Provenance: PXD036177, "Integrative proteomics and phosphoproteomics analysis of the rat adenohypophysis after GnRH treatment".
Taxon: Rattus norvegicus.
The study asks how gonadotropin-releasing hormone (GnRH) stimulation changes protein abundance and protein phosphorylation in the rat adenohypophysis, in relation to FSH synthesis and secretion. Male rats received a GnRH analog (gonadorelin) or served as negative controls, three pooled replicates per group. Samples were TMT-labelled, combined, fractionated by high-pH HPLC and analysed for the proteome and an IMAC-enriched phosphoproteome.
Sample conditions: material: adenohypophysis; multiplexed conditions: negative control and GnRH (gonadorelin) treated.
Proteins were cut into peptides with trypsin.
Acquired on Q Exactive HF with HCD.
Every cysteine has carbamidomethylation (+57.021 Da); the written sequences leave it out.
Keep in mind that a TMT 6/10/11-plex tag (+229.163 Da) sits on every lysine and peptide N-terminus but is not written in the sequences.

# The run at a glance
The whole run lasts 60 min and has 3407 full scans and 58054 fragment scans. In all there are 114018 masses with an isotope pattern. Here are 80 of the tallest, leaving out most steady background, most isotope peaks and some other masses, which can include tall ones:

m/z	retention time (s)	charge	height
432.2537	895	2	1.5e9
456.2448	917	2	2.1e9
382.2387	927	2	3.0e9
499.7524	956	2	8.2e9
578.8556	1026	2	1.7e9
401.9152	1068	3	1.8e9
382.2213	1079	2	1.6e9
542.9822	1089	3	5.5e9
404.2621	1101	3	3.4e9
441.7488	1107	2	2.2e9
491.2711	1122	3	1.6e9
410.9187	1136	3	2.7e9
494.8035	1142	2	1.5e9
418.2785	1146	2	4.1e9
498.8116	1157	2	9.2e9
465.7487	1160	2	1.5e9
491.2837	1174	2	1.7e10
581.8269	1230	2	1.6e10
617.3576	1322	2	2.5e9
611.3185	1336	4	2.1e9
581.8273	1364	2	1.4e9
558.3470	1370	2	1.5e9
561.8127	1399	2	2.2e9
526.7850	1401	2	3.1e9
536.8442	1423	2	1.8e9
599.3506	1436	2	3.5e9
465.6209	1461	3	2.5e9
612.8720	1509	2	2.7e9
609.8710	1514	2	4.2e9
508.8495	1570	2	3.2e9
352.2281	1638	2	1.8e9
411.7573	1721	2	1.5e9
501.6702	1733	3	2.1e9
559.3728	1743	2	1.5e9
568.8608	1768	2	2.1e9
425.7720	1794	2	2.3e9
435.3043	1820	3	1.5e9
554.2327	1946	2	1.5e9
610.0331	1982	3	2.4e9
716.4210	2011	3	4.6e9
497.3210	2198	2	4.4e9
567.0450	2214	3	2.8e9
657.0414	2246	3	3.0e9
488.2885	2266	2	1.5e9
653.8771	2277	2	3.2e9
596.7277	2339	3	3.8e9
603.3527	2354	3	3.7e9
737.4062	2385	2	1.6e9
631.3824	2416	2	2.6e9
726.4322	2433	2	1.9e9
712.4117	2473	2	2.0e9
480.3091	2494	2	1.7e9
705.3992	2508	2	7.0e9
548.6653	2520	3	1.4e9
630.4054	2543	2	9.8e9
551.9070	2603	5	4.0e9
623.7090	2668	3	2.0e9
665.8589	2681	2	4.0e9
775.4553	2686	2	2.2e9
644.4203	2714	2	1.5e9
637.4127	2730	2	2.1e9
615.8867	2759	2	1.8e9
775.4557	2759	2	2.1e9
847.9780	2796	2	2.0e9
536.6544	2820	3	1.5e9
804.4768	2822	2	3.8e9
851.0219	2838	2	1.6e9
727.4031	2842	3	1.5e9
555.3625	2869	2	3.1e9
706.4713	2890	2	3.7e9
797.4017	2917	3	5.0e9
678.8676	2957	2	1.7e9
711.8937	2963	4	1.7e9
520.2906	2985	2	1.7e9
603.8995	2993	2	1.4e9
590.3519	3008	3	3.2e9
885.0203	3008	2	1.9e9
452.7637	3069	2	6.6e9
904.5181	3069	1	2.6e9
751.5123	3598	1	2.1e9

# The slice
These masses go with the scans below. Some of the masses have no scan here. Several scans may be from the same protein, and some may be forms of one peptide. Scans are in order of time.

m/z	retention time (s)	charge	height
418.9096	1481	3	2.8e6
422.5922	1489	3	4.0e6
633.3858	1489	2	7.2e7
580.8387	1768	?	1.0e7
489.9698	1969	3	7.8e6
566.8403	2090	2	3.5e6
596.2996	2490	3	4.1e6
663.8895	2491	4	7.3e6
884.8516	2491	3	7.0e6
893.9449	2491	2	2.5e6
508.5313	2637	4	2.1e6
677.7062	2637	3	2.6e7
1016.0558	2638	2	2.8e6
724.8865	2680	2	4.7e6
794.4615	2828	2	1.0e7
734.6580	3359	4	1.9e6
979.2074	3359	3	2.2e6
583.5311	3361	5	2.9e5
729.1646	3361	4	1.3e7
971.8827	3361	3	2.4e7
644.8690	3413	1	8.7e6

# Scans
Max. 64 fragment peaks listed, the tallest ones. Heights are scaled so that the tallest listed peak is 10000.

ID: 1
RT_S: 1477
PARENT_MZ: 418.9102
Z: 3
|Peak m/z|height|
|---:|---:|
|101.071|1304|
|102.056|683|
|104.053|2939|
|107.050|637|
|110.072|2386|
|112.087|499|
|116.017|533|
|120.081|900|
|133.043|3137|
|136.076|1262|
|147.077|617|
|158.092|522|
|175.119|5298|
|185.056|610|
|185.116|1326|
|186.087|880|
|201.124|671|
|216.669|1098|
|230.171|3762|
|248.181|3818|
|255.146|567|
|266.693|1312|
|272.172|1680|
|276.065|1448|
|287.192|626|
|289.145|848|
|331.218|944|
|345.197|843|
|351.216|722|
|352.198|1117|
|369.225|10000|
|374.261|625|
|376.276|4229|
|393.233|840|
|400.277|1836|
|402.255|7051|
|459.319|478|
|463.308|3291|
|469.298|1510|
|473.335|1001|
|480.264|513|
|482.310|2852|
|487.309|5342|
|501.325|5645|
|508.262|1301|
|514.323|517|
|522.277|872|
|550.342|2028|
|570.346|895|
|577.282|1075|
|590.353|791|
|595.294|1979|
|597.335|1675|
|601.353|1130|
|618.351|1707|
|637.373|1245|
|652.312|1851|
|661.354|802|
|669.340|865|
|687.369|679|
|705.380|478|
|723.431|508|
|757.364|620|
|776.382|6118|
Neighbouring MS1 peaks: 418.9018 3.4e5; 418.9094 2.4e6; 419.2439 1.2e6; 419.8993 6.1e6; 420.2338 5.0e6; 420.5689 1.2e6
Fragment matches:
104.05,immonium M
230.17,intact tag
287.19,b(1)
376.28,y(1)
400.28,b(2)
463.31,y(2)
469.30,b(3)-H2O
487.31,b(3)
550.34,y(3)
590.35,a(4)
618.35,b(4)
637.37,y(4)
687.37,b(5)-H2O
705.38,b(5)
What it could be:
1) GISMSSSK (confidence 99%)
From: Talin 1 (Tln1, G3V852)
Likely also present: TAVCDIPPR/3 at m/z 419.90, with y(1) 175.12, y(2) 272.17, y(3) 369.23, b(2) 402.26, y(4) 482.31, b(3) 501.33, y(5) 597.34, b(4) 661.35, y(6) 757.36, b(5) 776.38

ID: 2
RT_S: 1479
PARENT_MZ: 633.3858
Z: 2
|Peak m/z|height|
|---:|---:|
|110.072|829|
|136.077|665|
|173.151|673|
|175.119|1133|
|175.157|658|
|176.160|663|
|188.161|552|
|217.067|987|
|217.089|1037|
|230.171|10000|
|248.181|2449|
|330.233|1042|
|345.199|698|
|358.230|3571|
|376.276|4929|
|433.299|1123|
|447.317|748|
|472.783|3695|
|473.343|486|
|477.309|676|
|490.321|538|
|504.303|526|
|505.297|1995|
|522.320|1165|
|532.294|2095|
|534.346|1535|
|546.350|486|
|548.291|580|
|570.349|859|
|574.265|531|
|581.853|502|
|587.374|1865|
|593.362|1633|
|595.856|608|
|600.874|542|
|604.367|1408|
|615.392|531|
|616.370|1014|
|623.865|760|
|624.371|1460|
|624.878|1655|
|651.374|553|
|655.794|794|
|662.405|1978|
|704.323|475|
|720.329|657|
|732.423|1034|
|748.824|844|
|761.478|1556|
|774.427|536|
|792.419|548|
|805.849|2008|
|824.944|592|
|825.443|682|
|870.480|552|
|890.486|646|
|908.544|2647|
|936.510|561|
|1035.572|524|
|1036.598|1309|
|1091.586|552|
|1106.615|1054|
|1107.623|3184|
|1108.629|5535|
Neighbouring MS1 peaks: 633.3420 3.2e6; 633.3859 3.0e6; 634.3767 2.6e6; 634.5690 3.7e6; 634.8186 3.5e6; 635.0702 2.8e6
Fragment matches:
230.17,intact tag
330.23,a(1)
358.23,b(1)
376.28,y(1)
447.32,y(2)
505.30,b(2)
534.35,y(3)
604.37,b(3)
624.88,prec-NH3²⁺
662.41,y(4)
732.42,b(4)
761.48,y(5)
890.49,b(6)
908.54,y(6)
What it could be:
1) QFVQSAK (confidence 99%)
From: Talin 1 (Tln1, G3V852)

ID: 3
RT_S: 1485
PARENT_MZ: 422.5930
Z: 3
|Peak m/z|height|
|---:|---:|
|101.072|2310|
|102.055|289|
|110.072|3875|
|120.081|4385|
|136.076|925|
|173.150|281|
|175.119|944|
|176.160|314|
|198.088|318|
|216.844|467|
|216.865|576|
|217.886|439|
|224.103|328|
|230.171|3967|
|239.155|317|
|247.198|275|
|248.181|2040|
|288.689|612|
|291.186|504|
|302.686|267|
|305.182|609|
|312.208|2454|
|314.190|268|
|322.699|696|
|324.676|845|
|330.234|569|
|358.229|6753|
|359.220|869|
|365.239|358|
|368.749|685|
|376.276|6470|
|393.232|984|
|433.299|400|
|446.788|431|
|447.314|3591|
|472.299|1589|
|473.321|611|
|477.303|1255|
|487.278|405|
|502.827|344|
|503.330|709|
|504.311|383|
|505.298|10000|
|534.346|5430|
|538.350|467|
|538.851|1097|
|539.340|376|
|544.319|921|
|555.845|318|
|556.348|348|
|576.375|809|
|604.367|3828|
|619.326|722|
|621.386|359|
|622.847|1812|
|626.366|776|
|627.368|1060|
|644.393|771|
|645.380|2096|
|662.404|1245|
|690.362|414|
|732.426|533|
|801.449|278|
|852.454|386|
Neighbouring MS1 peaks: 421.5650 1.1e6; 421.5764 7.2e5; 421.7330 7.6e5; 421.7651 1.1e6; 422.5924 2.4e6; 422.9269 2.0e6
The same neutral mass as scan 2, in a different charge state and at about the same time. Shared peaks include that scan's b(1), b(2), b(3), b(4), y(1), y(2), y(3) and y(4).
Fragment matches:
101.07,immonium Q
120.08,immonium F
230.17,intact tag
322.70,y(4)-H2O²⁺
330.23,a(1)
358.23,b(1)
376.28,y(1)
447.31,y(2)
477.30,a(2)
505.30,b(2)
534.35,y(3)
576.38,a(3)
604.37,b(3)
644.39,y(4)-H2O
645.38,y(4)-NH3
662.40,y(4)
732.43,b(4)
801.45,b(5)-H2O
What it could be:
1) QFVQSAK (confidence 99%)
From: Talin 1 (Tln1, G3V852)

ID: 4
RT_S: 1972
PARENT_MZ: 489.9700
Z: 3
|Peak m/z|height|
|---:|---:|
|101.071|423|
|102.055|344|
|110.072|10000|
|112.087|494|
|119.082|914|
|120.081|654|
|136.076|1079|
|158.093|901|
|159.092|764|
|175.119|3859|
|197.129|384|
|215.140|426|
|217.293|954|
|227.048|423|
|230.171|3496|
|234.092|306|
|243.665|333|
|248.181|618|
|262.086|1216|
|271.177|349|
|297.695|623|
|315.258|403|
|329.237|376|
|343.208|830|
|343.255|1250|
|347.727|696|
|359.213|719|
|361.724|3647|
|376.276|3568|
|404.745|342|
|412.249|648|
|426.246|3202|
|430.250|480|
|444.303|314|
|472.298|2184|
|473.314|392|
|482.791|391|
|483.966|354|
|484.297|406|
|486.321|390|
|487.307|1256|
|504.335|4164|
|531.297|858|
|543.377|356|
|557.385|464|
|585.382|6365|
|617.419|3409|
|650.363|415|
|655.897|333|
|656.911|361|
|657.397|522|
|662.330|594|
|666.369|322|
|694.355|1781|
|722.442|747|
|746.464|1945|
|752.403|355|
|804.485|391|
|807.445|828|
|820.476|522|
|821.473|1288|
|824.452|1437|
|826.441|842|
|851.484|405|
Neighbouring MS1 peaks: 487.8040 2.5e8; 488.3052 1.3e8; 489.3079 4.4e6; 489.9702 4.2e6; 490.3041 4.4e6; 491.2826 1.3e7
Fragment matches:
101.07,immonium Q
102.06,immonium E
110.07,immonium H
230.17,intact tag
359.21,b(1)
361.72,b(4)²⁺
376.28,y(1)
426.25,b(5)²⁺
444.30,a(2)
472.30,b(2)
482.79,b(6)²⁺
483.97,prec-H2O³⁺
484.30,prec-NH3³⁺
486.32,y(2)-H2O
487.31,y(2)-NH3
504.34,y(2)
557.39,a(3)
585.38,b(3)
617.42,y(3)
722.44,b(4)
746.46,y(4)
851.48,b(5)
What it could be:
1) EILHEIQK (confidence 99%)
From: eIF-2-alpha kinase GCN2 (Eif2ak4, D4A7V9)

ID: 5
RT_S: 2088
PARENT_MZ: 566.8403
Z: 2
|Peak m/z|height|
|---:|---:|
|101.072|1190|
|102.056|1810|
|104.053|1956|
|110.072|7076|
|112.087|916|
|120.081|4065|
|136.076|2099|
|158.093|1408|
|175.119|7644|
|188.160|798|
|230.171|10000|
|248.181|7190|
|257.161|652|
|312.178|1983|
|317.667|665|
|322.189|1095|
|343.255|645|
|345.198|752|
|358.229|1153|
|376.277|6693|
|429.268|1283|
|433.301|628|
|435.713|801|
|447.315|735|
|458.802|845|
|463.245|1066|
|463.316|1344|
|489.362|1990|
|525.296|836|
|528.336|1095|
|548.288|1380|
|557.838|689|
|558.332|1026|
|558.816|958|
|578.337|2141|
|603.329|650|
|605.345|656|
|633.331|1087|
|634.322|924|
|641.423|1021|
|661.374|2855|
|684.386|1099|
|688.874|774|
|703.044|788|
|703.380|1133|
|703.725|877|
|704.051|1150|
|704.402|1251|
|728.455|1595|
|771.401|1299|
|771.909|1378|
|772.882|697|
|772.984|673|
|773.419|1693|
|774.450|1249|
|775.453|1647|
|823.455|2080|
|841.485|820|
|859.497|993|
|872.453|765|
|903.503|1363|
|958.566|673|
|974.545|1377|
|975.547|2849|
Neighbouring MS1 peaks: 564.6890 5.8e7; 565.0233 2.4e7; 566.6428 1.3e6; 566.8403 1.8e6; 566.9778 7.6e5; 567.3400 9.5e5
Fragment matches:
101.07,immonium Q
104.05,immonium M
112.09,immonium R-NH3
158.09,y(1)-NH3
175.12,y(1)
230.17,intact tag
257.16,y(2)-NH3
358.23,b(1)
429.27,b(2)
528.34,b(3)
557.84,prec-H2O²⁺
558.33,prec-NH3²⁺
605.35,y(5)
641.42,b(4)
728.46,b(5)
775.45,y(7)
841.49,b(6)-H2O
859.50,b(6)
958.57,b(7)
What it could be:
1) QAVLSMVR (confidence 95%)
From: Serine/threonine kinase 19 (Whr1, A0A8I5ZJ96)

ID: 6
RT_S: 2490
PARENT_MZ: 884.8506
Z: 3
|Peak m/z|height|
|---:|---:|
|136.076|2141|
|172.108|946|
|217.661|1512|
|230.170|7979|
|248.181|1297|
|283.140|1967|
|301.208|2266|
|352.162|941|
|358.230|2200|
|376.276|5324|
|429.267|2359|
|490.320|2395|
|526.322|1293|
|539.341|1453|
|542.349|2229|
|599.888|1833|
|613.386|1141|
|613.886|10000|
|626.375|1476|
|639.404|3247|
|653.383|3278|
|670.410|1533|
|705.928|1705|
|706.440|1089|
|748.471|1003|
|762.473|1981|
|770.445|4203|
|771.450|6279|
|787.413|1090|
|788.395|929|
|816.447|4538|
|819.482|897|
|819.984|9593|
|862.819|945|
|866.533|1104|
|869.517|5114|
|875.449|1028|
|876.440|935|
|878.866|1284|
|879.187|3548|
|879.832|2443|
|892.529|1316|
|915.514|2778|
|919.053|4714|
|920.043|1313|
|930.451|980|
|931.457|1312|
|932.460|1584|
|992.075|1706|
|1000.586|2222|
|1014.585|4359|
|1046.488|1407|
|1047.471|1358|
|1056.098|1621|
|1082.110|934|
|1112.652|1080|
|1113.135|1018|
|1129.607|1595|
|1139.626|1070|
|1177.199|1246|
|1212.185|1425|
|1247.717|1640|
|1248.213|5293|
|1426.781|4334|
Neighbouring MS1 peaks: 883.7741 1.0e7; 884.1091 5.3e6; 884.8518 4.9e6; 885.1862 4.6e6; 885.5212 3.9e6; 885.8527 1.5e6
Fragment matches:
136.08,immonium Y
230.17,intact tag
301.21,b(1)
376.28,y(1)
429.27,b(2)
490.32,y(2)
542.35,b(3)
613.89,b(7)²⁺
653.38,y(3)
670.41,b(4)
705.93,b(9)²⁺
762.47,b(10)²⁺
816.45,y(4)
819.98,b(11)²⁺
892.53,y(11)²⁺
915.51,y(5)
919.05,b(13)²⁺
992.08,y(13)²⁺
1000.59,b(14)²⁺
1014.59,y(6)
1056.10,y(14)²⁺
1082.11,b(15)²⁺
1112.65,y(15)²⁺
1129.61,y(7)
1426.78,y(10)
What it could be:
1) AQIQAQKPSIDVVYYNK (confidence 99%)
From: Sideroflexin-3 (Sfxn3, Q9JHY2)

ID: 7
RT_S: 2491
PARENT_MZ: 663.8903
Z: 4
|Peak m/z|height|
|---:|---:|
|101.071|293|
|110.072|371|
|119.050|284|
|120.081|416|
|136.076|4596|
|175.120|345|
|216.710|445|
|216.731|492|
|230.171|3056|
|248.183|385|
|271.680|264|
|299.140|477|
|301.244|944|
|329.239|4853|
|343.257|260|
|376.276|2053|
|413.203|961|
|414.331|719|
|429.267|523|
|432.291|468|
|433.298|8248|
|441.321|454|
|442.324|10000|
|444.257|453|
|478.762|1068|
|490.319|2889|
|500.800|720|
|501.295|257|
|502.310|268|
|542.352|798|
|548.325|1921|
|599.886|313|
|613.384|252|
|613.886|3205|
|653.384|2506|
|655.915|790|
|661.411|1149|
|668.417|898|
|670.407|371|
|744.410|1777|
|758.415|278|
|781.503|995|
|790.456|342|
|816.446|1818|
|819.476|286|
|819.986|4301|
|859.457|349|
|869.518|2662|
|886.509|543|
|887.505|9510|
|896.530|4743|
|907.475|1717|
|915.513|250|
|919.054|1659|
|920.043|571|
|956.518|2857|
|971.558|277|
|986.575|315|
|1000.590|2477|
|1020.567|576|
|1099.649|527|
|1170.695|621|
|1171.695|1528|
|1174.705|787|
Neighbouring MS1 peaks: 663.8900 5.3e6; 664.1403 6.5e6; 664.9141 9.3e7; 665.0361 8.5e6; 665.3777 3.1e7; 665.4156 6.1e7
Same neutral mass as scan 6, at another charge and at about the same time. Recurring here: scan 6's b(11)²⁺, b(13)²⁺, b(14)²⁺, y(1), y(2), y(3), y(4) and y(5).
Fragment matches:
101.07,immonium Q
136.08,immonium Y
230.17,intact tag
376.28,y(1)
413.20,internal-PSID
429.27,b(2)
490.32,y(2)
542.35,b(3)
613.89,b(7)²⁺
653.38,y(3)
670.41,b(4)
816.45,y(4)
819.99,b(11)²⁺
915.51,y(5)
919.05,b(13)²⁺
1000.59,b(14)²⁺
What it could be:
1) AQIQAQKPSIDVVYYNK (confidence 99%)
From: Sideroflexin-3 (Sfxn3, Q9JHY2)

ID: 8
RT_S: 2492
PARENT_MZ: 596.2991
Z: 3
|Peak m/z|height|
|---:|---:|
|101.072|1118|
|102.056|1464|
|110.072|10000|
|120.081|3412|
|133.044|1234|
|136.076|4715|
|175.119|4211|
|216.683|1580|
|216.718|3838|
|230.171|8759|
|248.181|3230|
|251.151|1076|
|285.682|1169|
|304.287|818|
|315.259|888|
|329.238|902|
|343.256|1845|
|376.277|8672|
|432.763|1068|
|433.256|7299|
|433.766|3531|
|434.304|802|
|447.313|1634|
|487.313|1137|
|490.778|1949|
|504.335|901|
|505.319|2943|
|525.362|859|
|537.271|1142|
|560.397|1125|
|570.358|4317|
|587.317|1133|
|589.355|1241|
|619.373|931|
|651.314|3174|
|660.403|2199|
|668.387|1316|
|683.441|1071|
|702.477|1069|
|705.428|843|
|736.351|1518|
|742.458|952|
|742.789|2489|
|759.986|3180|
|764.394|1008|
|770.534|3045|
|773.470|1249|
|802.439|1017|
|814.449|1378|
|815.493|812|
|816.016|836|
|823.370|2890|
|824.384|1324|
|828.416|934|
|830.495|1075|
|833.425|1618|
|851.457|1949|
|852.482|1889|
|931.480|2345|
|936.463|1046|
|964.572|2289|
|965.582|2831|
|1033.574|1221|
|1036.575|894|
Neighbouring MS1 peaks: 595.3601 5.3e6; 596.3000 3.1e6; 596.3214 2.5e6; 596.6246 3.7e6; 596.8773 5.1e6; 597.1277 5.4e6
Fragment matches:
120.08,immonium F
133.04,immonium C(cam)
175.12,y(1)
230.17,intact tag
537.27,b(2)
651.31,b(3)
736.35,y(6)
764.39,b(4)
823.37,y(7)
833.43,b(5)-H2O
936.46,y(8)
What it could be:
1) FCNLSLSSNSLCR (confidence 90%)
From: eIF-2-alpha kinase GCN2 (Eif2ak4, D4A7V9)

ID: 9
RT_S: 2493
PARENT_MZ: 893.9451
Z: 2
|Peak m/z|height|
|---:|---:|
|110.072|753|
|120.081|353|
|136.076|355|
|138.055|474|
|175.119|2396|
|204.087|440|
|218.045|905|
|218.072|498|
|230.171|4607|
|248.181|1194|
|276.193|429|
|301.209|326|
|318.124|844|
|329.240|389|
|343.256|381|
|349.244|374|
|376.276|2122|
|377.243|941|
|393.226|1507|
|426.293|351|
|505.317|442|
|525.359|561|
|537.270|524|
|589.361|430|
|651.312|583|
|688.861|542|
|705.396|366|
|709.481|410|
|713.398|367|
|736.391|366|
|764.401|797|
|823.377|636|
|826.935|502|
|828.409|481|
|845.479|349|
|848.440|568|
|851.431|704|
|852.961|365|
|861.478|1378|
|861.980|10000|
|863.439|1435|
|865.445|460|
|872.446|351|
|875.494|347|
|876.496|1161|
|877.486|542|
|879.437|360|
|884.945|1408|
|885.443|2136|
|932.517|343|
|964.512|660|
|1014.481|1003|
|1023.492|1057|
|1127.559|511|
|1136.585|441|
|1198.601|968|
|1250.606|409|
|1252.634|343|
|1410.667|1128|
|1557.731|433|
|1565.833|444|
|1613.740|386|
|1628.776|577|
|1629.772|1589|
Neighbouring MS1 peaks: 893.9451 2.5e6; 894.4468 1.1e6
Same neutral mass as scan 8, at another charge and at about the same time. The peaks in common include that scan's b(2), b(3), b(4), y(1) and y(7).
Fragment matches:
120.08,immonium F
175.12,y(1)
230.17,intact tag
318.12,y(2)-NH3
349.24,a(1)
377.24,b(1)
537.27,b(2)
651.31,b(3)
764.40,b(4)
823.38,y(7)
851.43,b(5)
884.95,prec-H2O²⁺
885.44,prec-NH3²⁺
964.51,b(6)
1023.49,y(9)
1136.59,y(10)
1250.61,y(11)
1252.63,b(9)
1410.67,y(12)
What it could be:
1) FCNLSLSSNSLCR (confidence 99%)
From: eIF-2-alpha kinase GCN2 (Eif2ak4, D4A7V9)

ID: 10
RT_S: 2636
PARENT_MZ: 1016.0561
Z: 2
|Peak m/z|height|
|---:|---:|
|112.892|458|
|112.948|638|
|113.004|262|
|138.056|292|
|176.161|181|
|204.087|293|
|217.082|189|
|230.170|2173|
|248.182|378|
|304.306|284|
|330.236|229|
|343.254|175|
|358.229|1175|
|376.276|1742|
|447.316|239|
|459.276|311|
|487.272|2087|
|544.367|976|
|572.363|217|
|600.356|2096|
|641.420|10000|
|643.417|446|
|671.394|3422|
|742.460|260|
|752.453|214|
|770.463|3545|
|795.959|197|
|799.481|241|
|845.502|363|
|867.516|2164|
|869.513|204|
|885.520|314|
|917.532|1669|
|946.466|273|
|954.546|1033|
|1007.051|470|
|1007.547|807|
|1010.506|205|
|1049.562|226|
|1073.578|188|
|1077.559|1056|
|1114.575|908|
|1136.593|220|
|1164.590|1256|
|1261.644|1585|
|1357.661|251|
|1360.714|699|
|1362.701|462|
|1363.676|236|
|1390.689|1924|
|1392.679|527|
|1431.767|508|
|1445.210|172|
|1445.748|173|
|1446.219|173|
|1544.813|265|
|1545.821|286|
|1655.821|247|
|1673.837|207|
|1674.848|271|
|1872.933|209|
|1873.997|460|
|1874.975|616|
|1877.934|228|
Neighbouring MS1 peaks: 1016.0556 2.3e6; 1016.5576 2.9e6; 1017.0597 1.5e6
Fragment matches:
230.17,intact tag
330.24,a(1)
358.23,b(1)
376.28,y(1)
447.32,y(2)
459.28,a(2)
487.27,b(2)
544.37,y(3)
572.36,a(3)
600.36,b(3)
641.42,y(4)
671.39,b(4)
752.45,b(5)-H2O
770.46,b(5)
867.52,y(6)
917.53,b(6)
954.55,y(7)
1007.05,prec-H2O²⁺
1007.55,prec-NH3²⁺
1049.56,a(7)
1077.56,b(7)
1114.58,y(8)
1136.59,a(8)
1164.59,b(8)
1261.64,b(9)
1360.71,y(10)
1362.70,a(10)
1390.69,b(10)
1655.82,b(13)
What it could be:
1) QELAVFCSPEPPAK (confidence 99%)
From: Talin 1 (Tln1, G3V852)

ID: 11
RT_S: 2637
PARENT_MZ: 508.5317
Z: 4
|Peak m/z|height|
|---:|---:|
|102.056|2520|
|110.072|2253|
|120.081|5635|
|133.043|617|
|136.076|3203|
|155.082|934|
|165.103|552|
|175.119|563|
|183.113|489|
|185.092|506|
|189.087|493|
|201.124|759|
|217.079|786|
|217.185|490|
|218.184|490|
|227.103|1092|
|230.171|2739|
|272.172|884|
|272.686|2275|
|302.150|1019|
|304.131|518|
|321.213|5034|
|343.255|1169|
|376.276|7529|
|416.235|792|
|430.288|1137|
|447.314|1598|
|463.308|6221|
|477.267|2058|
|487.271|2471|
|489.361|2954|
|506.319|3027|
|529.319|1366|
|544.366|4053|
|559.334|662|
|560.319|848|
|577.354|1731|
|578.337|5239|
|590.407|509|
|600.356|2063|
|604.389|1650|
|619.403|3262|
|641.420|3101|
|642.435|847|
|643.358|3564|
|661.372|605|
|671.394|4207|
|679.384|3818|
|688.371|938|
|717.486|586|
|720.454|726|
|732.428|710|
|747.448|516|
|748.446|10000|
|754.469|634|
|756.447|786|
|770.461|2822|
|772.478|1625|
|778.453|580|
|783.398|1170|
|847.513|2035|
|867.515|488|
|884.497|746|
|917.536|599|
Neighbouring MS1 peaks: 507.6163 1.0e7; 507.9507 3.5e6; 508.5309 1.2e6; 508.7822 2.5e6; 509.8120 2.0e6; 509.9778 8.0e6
The same neutral mass as scan 10, in a different charge state and at about the same time. Recurring here: that scan's b(4), b(5), b(6), y(1), y(2), y(3), y(4) and y(6).
Fragment matches:
102.06,immonium E
120.08,immonium F
133.04,immonium C(cam)
230.17,intact tag
272.69,y(3)²⁺
321.21,y(4)²⁺
376.28,y(1)
430.29,y(2)-NH3
447.31,y(2)
487.27,b(2)
544.37,y(3)
600.36,b(3)
641.42,y(4)
671.39,b(4)
770.46,b(5)
867.52,y(6)
917.54,b(6)
What it could be:
1) QELAVFCSPEPPAK (confidence 99%)
From: Talin 1 (Tln1, G3V852)
Likely also present: LYLEVTDSK/3 at m/z 509.30, with y(2) 463.31, b(2) 506.32, y(3) 578.34, b(3) 619.40, y(4) 679.38, b(4) 748.45, y(5) 778.45, b(5) 847.51

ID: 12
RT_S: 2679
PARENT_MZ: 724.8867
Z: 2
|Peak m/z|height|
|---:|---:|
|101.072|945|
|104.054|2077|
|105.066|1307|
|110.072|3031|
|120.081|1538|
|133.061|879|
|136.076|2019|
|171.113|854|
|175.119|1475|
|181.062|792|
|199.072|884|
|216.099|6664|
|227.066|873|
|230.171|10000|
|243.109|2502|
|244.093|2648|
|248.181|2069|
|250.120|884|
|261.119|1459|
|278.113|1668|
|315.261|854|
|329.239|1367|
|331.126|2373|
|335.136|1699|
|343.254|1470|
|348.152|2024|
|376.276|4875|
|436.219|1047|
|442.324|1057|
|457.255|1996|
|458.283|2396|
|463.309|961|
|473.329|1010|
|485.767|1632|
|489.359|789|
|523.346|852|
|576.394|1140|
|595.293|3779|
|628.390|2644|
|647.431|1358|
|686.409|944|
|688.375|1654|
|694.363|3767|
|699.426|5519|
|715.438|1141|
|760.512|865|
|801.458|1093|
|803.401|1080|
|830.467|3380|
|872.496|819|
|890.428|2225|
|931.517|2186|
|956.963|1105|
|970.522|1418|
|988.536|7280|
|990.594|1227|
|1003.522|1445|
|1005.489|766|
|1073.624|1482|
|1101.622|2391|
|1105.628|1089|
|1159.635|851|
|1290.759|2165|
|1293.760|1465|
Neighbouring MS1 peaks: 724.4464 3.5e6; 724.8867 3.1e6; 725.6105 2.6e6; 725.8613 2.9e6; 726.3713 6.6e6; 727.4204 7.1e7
Fragment matches:
101.07,immonium Q
104.05,immonium M
133.06,y(1)
230.17,intact tag
243.11,y(2)-H2O
244.09,y(2)-NH3
261.12,y(2)
329.24,b(1)
331.13,y(3)-NH3
348.15,y(3)
442.32,b(2)
628.39,b(4)
699.43,b(5)
830.47,b(6)
931.52,b(7)
970.52,b(8)-H2O
988.54,b(8)
1073.62,a(9)
1101.62,b(9)
What it could be:
1) VLGEAMTGISQN (confidence 99%)
From: Talin 1 (Tln1, G3V852)

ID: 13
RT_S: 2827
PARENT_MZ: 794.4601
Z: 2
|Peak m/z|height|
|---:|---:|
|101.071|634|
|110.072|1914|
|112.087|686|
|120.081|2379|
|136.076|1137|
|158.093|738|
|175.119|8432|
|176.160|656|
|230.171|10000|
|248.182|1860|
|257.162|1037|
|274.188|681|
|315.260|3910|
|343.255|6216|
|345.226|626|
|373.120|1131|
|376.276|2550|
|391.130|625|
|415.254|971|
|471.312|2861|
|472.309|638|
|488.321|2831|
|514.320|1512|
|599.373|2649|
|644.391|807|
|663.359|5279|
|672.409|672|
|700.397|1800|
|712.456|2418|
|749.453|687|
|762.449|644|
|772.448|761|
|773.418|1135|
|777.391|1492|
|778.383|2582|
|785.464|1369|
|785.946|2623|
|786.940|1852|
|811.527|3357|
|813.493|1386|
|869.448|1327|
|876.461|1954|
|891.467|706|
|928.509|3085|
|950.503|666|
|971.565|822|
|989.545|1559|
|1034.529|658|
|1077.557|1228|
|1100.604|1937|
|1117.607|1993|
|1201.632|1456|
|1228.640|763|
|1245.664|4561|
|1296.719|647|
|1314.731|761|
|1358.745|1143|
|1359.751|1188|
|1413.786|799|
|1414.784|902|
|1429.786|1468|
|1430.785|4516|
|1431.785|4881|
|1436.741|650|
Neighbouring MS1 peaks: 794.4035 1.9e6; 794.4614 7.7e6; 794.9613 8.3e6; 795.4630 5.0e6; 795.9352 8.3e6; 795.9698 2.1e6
Fragment matches:
101.07,immonium Q
112.09,immonium R-NH3
158.09,y(1)-NH3
175.12,y(1)
230.17,intact tag
257.16,y(2)-NH3
274.19,y(2)
315.26,a(1)
343.26,b(1)
373.12,internal-CET-H2O
391.13,internal-CET
471.31,b(2)
488.32,y(4)
599.37,b(3)
712.46,b(4)
777.39,y(6)
785.95,prec-NH3²⁺
811.53,b(5)
876.46,y(7)
971.57,b(6)
989.55,y(8)
1100.60,b(7)
1117.61,y(9)
1228.64,y(10)-NH3
1245.66,y(10)
1296.72,b(9)-H2O
1314.73,b(9)
1413.79,b(10)
1414.78,b(10) isotope
What it could be:
1) IQQLVCETIVR (confidence 99%)
From: eIF-2-alpha kinase GCN2 (Eif2ak4, D4A7V9)

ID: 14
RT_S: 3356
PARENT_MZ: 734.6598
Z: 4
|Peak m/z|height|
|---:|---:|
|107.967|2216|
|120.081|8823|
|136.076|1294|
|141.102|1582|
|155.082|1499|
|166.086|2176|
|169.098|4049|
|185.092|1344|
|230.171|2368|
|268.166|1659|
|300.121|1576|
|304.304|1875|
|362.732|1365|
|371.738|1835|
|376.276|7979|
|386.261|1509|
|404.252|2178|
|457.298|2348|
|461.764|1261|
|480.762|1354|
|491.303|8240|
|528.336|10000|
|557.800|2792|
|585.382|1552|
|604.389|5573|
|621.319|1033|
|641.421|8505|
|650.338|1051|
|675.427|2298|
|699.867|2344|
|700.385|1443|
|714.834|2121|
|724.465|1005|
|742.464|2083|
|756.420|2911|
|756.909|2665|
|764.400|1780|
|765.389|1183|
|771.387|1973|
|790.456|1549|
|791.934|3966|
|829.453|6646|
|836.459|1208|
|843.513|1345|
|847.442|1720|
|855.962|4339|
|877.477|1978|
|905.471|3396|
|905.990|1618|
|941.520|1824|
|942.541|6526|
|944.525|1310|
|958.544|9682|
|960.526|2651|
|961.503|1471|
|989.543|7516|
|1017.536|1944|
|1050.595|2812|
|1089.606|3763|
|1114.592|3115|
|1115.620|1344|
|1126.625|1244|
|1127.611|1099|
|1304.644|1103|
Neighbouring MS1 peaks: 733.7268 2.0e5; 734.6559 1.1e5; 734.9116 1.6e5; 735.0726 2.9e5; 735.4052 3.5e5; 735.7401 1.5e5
Fragment matches:
141.10,internal-PA-CO
169.10,internal-PA
230.17,intact tag
268.17,internal-PAV
376.28,y(1)
386.26,b(2)
457.30,b(3)
491.30,y(2)
528.34,b(4)
604.39,y(3)
641.42,b(5)
650.34,y(10)²⁺
675.43,y(4)
699.87,y(11)²⁺
724.47,b(6)-H2O
742.46,b(6)
756.42,y(12)²⁺
790.46,y(5)
791.93,y(13)²⁺
843.51,b(7)
847.44,y(14)-NH3²⁺
855.96,y(14)²⁺
877.48,y(6)
958.54,b(8)
989.54,y(17)²⁺
1126.63,b(10)
What it could be:
1) GVAALTTDPAVQAIVLDTASDALDK + a sodium ion in place of a proton (+21.982 Da) (site open) (confidence 90%)
From: Talin 1 (Tln1, G3V852)

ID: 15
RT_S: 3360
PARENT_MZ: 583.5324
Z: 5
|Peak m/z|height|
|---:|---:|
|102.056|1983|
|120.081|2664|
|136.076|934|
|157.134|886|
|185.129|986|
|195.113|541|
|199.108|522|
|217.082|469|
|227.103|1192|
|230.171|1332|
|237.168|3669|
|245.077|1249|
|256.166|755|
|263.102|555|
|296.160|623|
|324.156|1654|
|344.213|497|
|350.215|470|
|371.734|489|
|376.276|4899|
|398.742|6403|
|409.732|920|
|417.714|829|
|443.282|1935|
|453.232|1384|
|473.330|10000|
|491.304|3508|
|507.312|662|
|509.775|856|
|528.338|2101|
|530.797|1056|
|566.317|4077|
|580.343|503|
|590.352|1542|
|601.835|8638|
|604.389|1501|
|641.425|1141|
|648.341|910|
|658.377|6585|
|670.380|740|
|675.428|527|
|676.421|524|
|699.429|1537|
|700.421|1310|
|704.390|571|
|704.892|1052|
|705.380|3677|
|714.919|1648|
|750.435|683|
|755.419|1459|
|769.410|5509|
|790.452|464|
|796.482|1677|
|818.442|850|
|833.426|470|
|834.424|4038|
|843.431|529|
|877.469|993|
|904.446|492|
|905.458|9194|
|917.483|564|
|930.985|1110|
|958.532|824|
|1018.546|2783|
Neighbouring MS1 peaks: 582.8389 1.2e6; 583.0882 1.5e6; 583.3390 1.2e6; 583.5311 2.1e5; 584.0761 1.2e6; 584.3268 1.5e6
Relative to scan 14, the neutral mass is about 21.98 Da lighter. Recurring here: scan 14's b(4), b(5), b(8), y(1), y(2), y(3), y(4) and y(5).
Fragment matches:
230.17,intact tag
376.28,y(1)
491.30,y(2)
528.34,b(4)
604.39,y(3)
641.43,b(5)
675.43,y(4)
790.45,y(5)
958.53,b(8)
What it could be:
1) GVAALTTDPAVQAIVLDTASDALDK (confidence 90%)
From: Talin 1 (Tln1, G3V852)

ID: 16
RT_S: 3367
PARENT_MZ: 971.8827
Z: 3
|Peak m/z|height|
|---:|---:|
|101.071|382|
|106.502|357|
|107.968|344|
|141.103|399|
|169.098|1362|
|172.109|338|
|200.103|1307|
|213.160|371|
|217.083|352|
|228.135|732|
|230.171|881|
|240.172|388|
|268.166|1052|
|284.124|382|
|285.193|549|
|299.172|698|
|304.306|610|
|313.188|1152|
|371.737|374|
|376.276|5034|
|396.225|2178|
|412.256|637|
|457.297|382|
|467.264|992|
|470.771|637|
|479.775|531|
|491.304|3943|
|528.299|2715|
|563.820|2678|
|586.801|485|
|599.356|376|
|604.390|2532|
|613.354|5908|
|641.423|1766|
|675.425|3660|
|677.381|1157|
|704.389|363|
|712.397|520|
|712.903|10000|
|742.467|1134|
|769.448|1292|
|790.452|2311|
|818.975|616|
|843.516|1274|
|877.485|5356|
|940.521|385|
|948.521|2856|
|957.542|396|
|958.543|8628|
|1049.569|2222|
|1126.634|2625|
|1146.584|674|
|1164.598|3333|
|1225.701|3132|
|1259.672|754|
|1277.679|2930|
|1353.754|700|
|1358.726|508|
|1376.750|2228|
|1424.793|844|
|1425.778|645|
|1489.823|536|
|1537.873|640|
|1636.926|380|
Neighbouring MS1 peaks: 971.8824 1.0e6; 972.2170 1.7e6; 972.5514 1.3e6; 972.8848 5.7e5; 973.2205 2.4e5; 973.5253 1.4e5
Same neutral mass as scan 15, in a different charge state and at about the same time. Recurring here: scan 15's b(5), b(8), y(1), y(2), y(3), y(4) and y(5).
Fragment matches:
101.07,immonium Q
141.10,internal-PA-CO
169.10,internal-PA
172.11,internal-QA-CO
200.10,internal-QA
213.16,internal-IV
217.08,internal-TD
228.14,internal-VQ
230.17,intact tag
268.17,internal-PAV
284.12,internal-DPA
299.17,internal-AVQ
313.19,internal-QAI
376.28,y(1)
396.23,internal-PAVQ
412.26,internal-VQAI
457.30,b(3)
467.26,internal-PAVQA
491.30,y(2)
604.39,y(3)
641.42,b(5)
675.43,y(4)
742.47,b(6)
790.45,y(5)
843.52,b(7)
877.49,y(6)
948.52,y(7)
958.54,b(8)
1049.57,y(8)
1126.63,b(10)
1146.58,y(9)-H2O
1164.60,y(9)
1225.70,b(11)
1259.67,y(10)-H2O
1277.68,y(10)
1353.75,b(12)
1376.75,y(11)
1424.79,b(13)
1489.82,y(12)
1537.87,b(14)
What it could be:
1) GVAALTTDPAVQAIVLDTASDALDK (confidence 99%)
From: Talin 1 (Tln1, G3V852)

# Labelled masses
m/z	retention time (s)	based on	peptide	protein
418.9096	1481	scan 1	GISMSSSK	Tln1
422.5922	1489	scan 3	QFVQSAK	Tln1
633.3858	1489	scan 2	QFVQSAK	Tln1
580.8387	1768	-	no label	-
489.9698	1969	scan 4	EILHEIQK	Eif2ak4
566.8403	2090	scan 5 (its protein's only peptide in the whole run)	QAVLSMVR	Whr1 (rests on one peptide)
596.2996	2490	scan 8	FCNLSLSSNSLCR	Eif2ak4
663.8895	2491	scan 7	AQIQAQKPSIDVVYYNK	Sfxn3
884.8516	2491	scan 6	AQIQAQKPSIDVVYYNK	Sfxn3
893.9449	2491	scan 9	FCNLSLSSNSLCR	Eif2ak4
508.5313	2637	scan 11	QELAVFCSPEPPAK	Tln1
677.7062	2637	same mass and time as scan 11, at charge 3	QELAVFCSPEPPAK	Tln1
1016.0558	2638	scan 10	QELAVFCSPEPPAK	Tln1
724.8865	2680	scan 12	VLGEAMTGISQN	Tln1
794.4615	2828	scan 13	IQQLVCETIVR	Eif2ak4
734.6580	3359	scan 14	GVAALTTDPAVQAIVLDTASDALDK, carrying a sodium ion in place of a proton (+21.982 Da) at an undetermined site	Tln1
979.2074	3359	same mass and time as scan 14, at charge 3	GVAALTTDPAVQAIVLDTASDALDK + a sodium ion in place of a proton (+21.982 Da) (site open)	Tln1
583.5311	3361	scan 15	GVAALTTDPAVQAIVLDTASDALDK	Tln1
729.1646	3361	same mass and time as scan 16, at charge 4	GVAALTTDPAVQAIVLDTASDALDK	Tln1
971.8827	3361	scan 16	GVAALTTDPAVQAIVLDTASDALDK	Tln1
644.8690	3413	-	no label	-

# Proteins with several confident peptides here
- Scans 1, 2, 3, 10, 11, 12, 14, 15 and 16: 5 peptides of Talin 1 (Tln1, G3V852). These scans cover residues 1186-1210, 1356-1363, 1451-1462, 1573-1579 and 2204-2217 of its 2590 residues.
- Scans 4, 8, 9 and 13: 3 peptides of eIF-2-alpha kinase GCN2 (Eif2ak4, D4A7V9). These scans cover residues 174-181, 1063-1073 and 1244-1256 of its 1649 residues.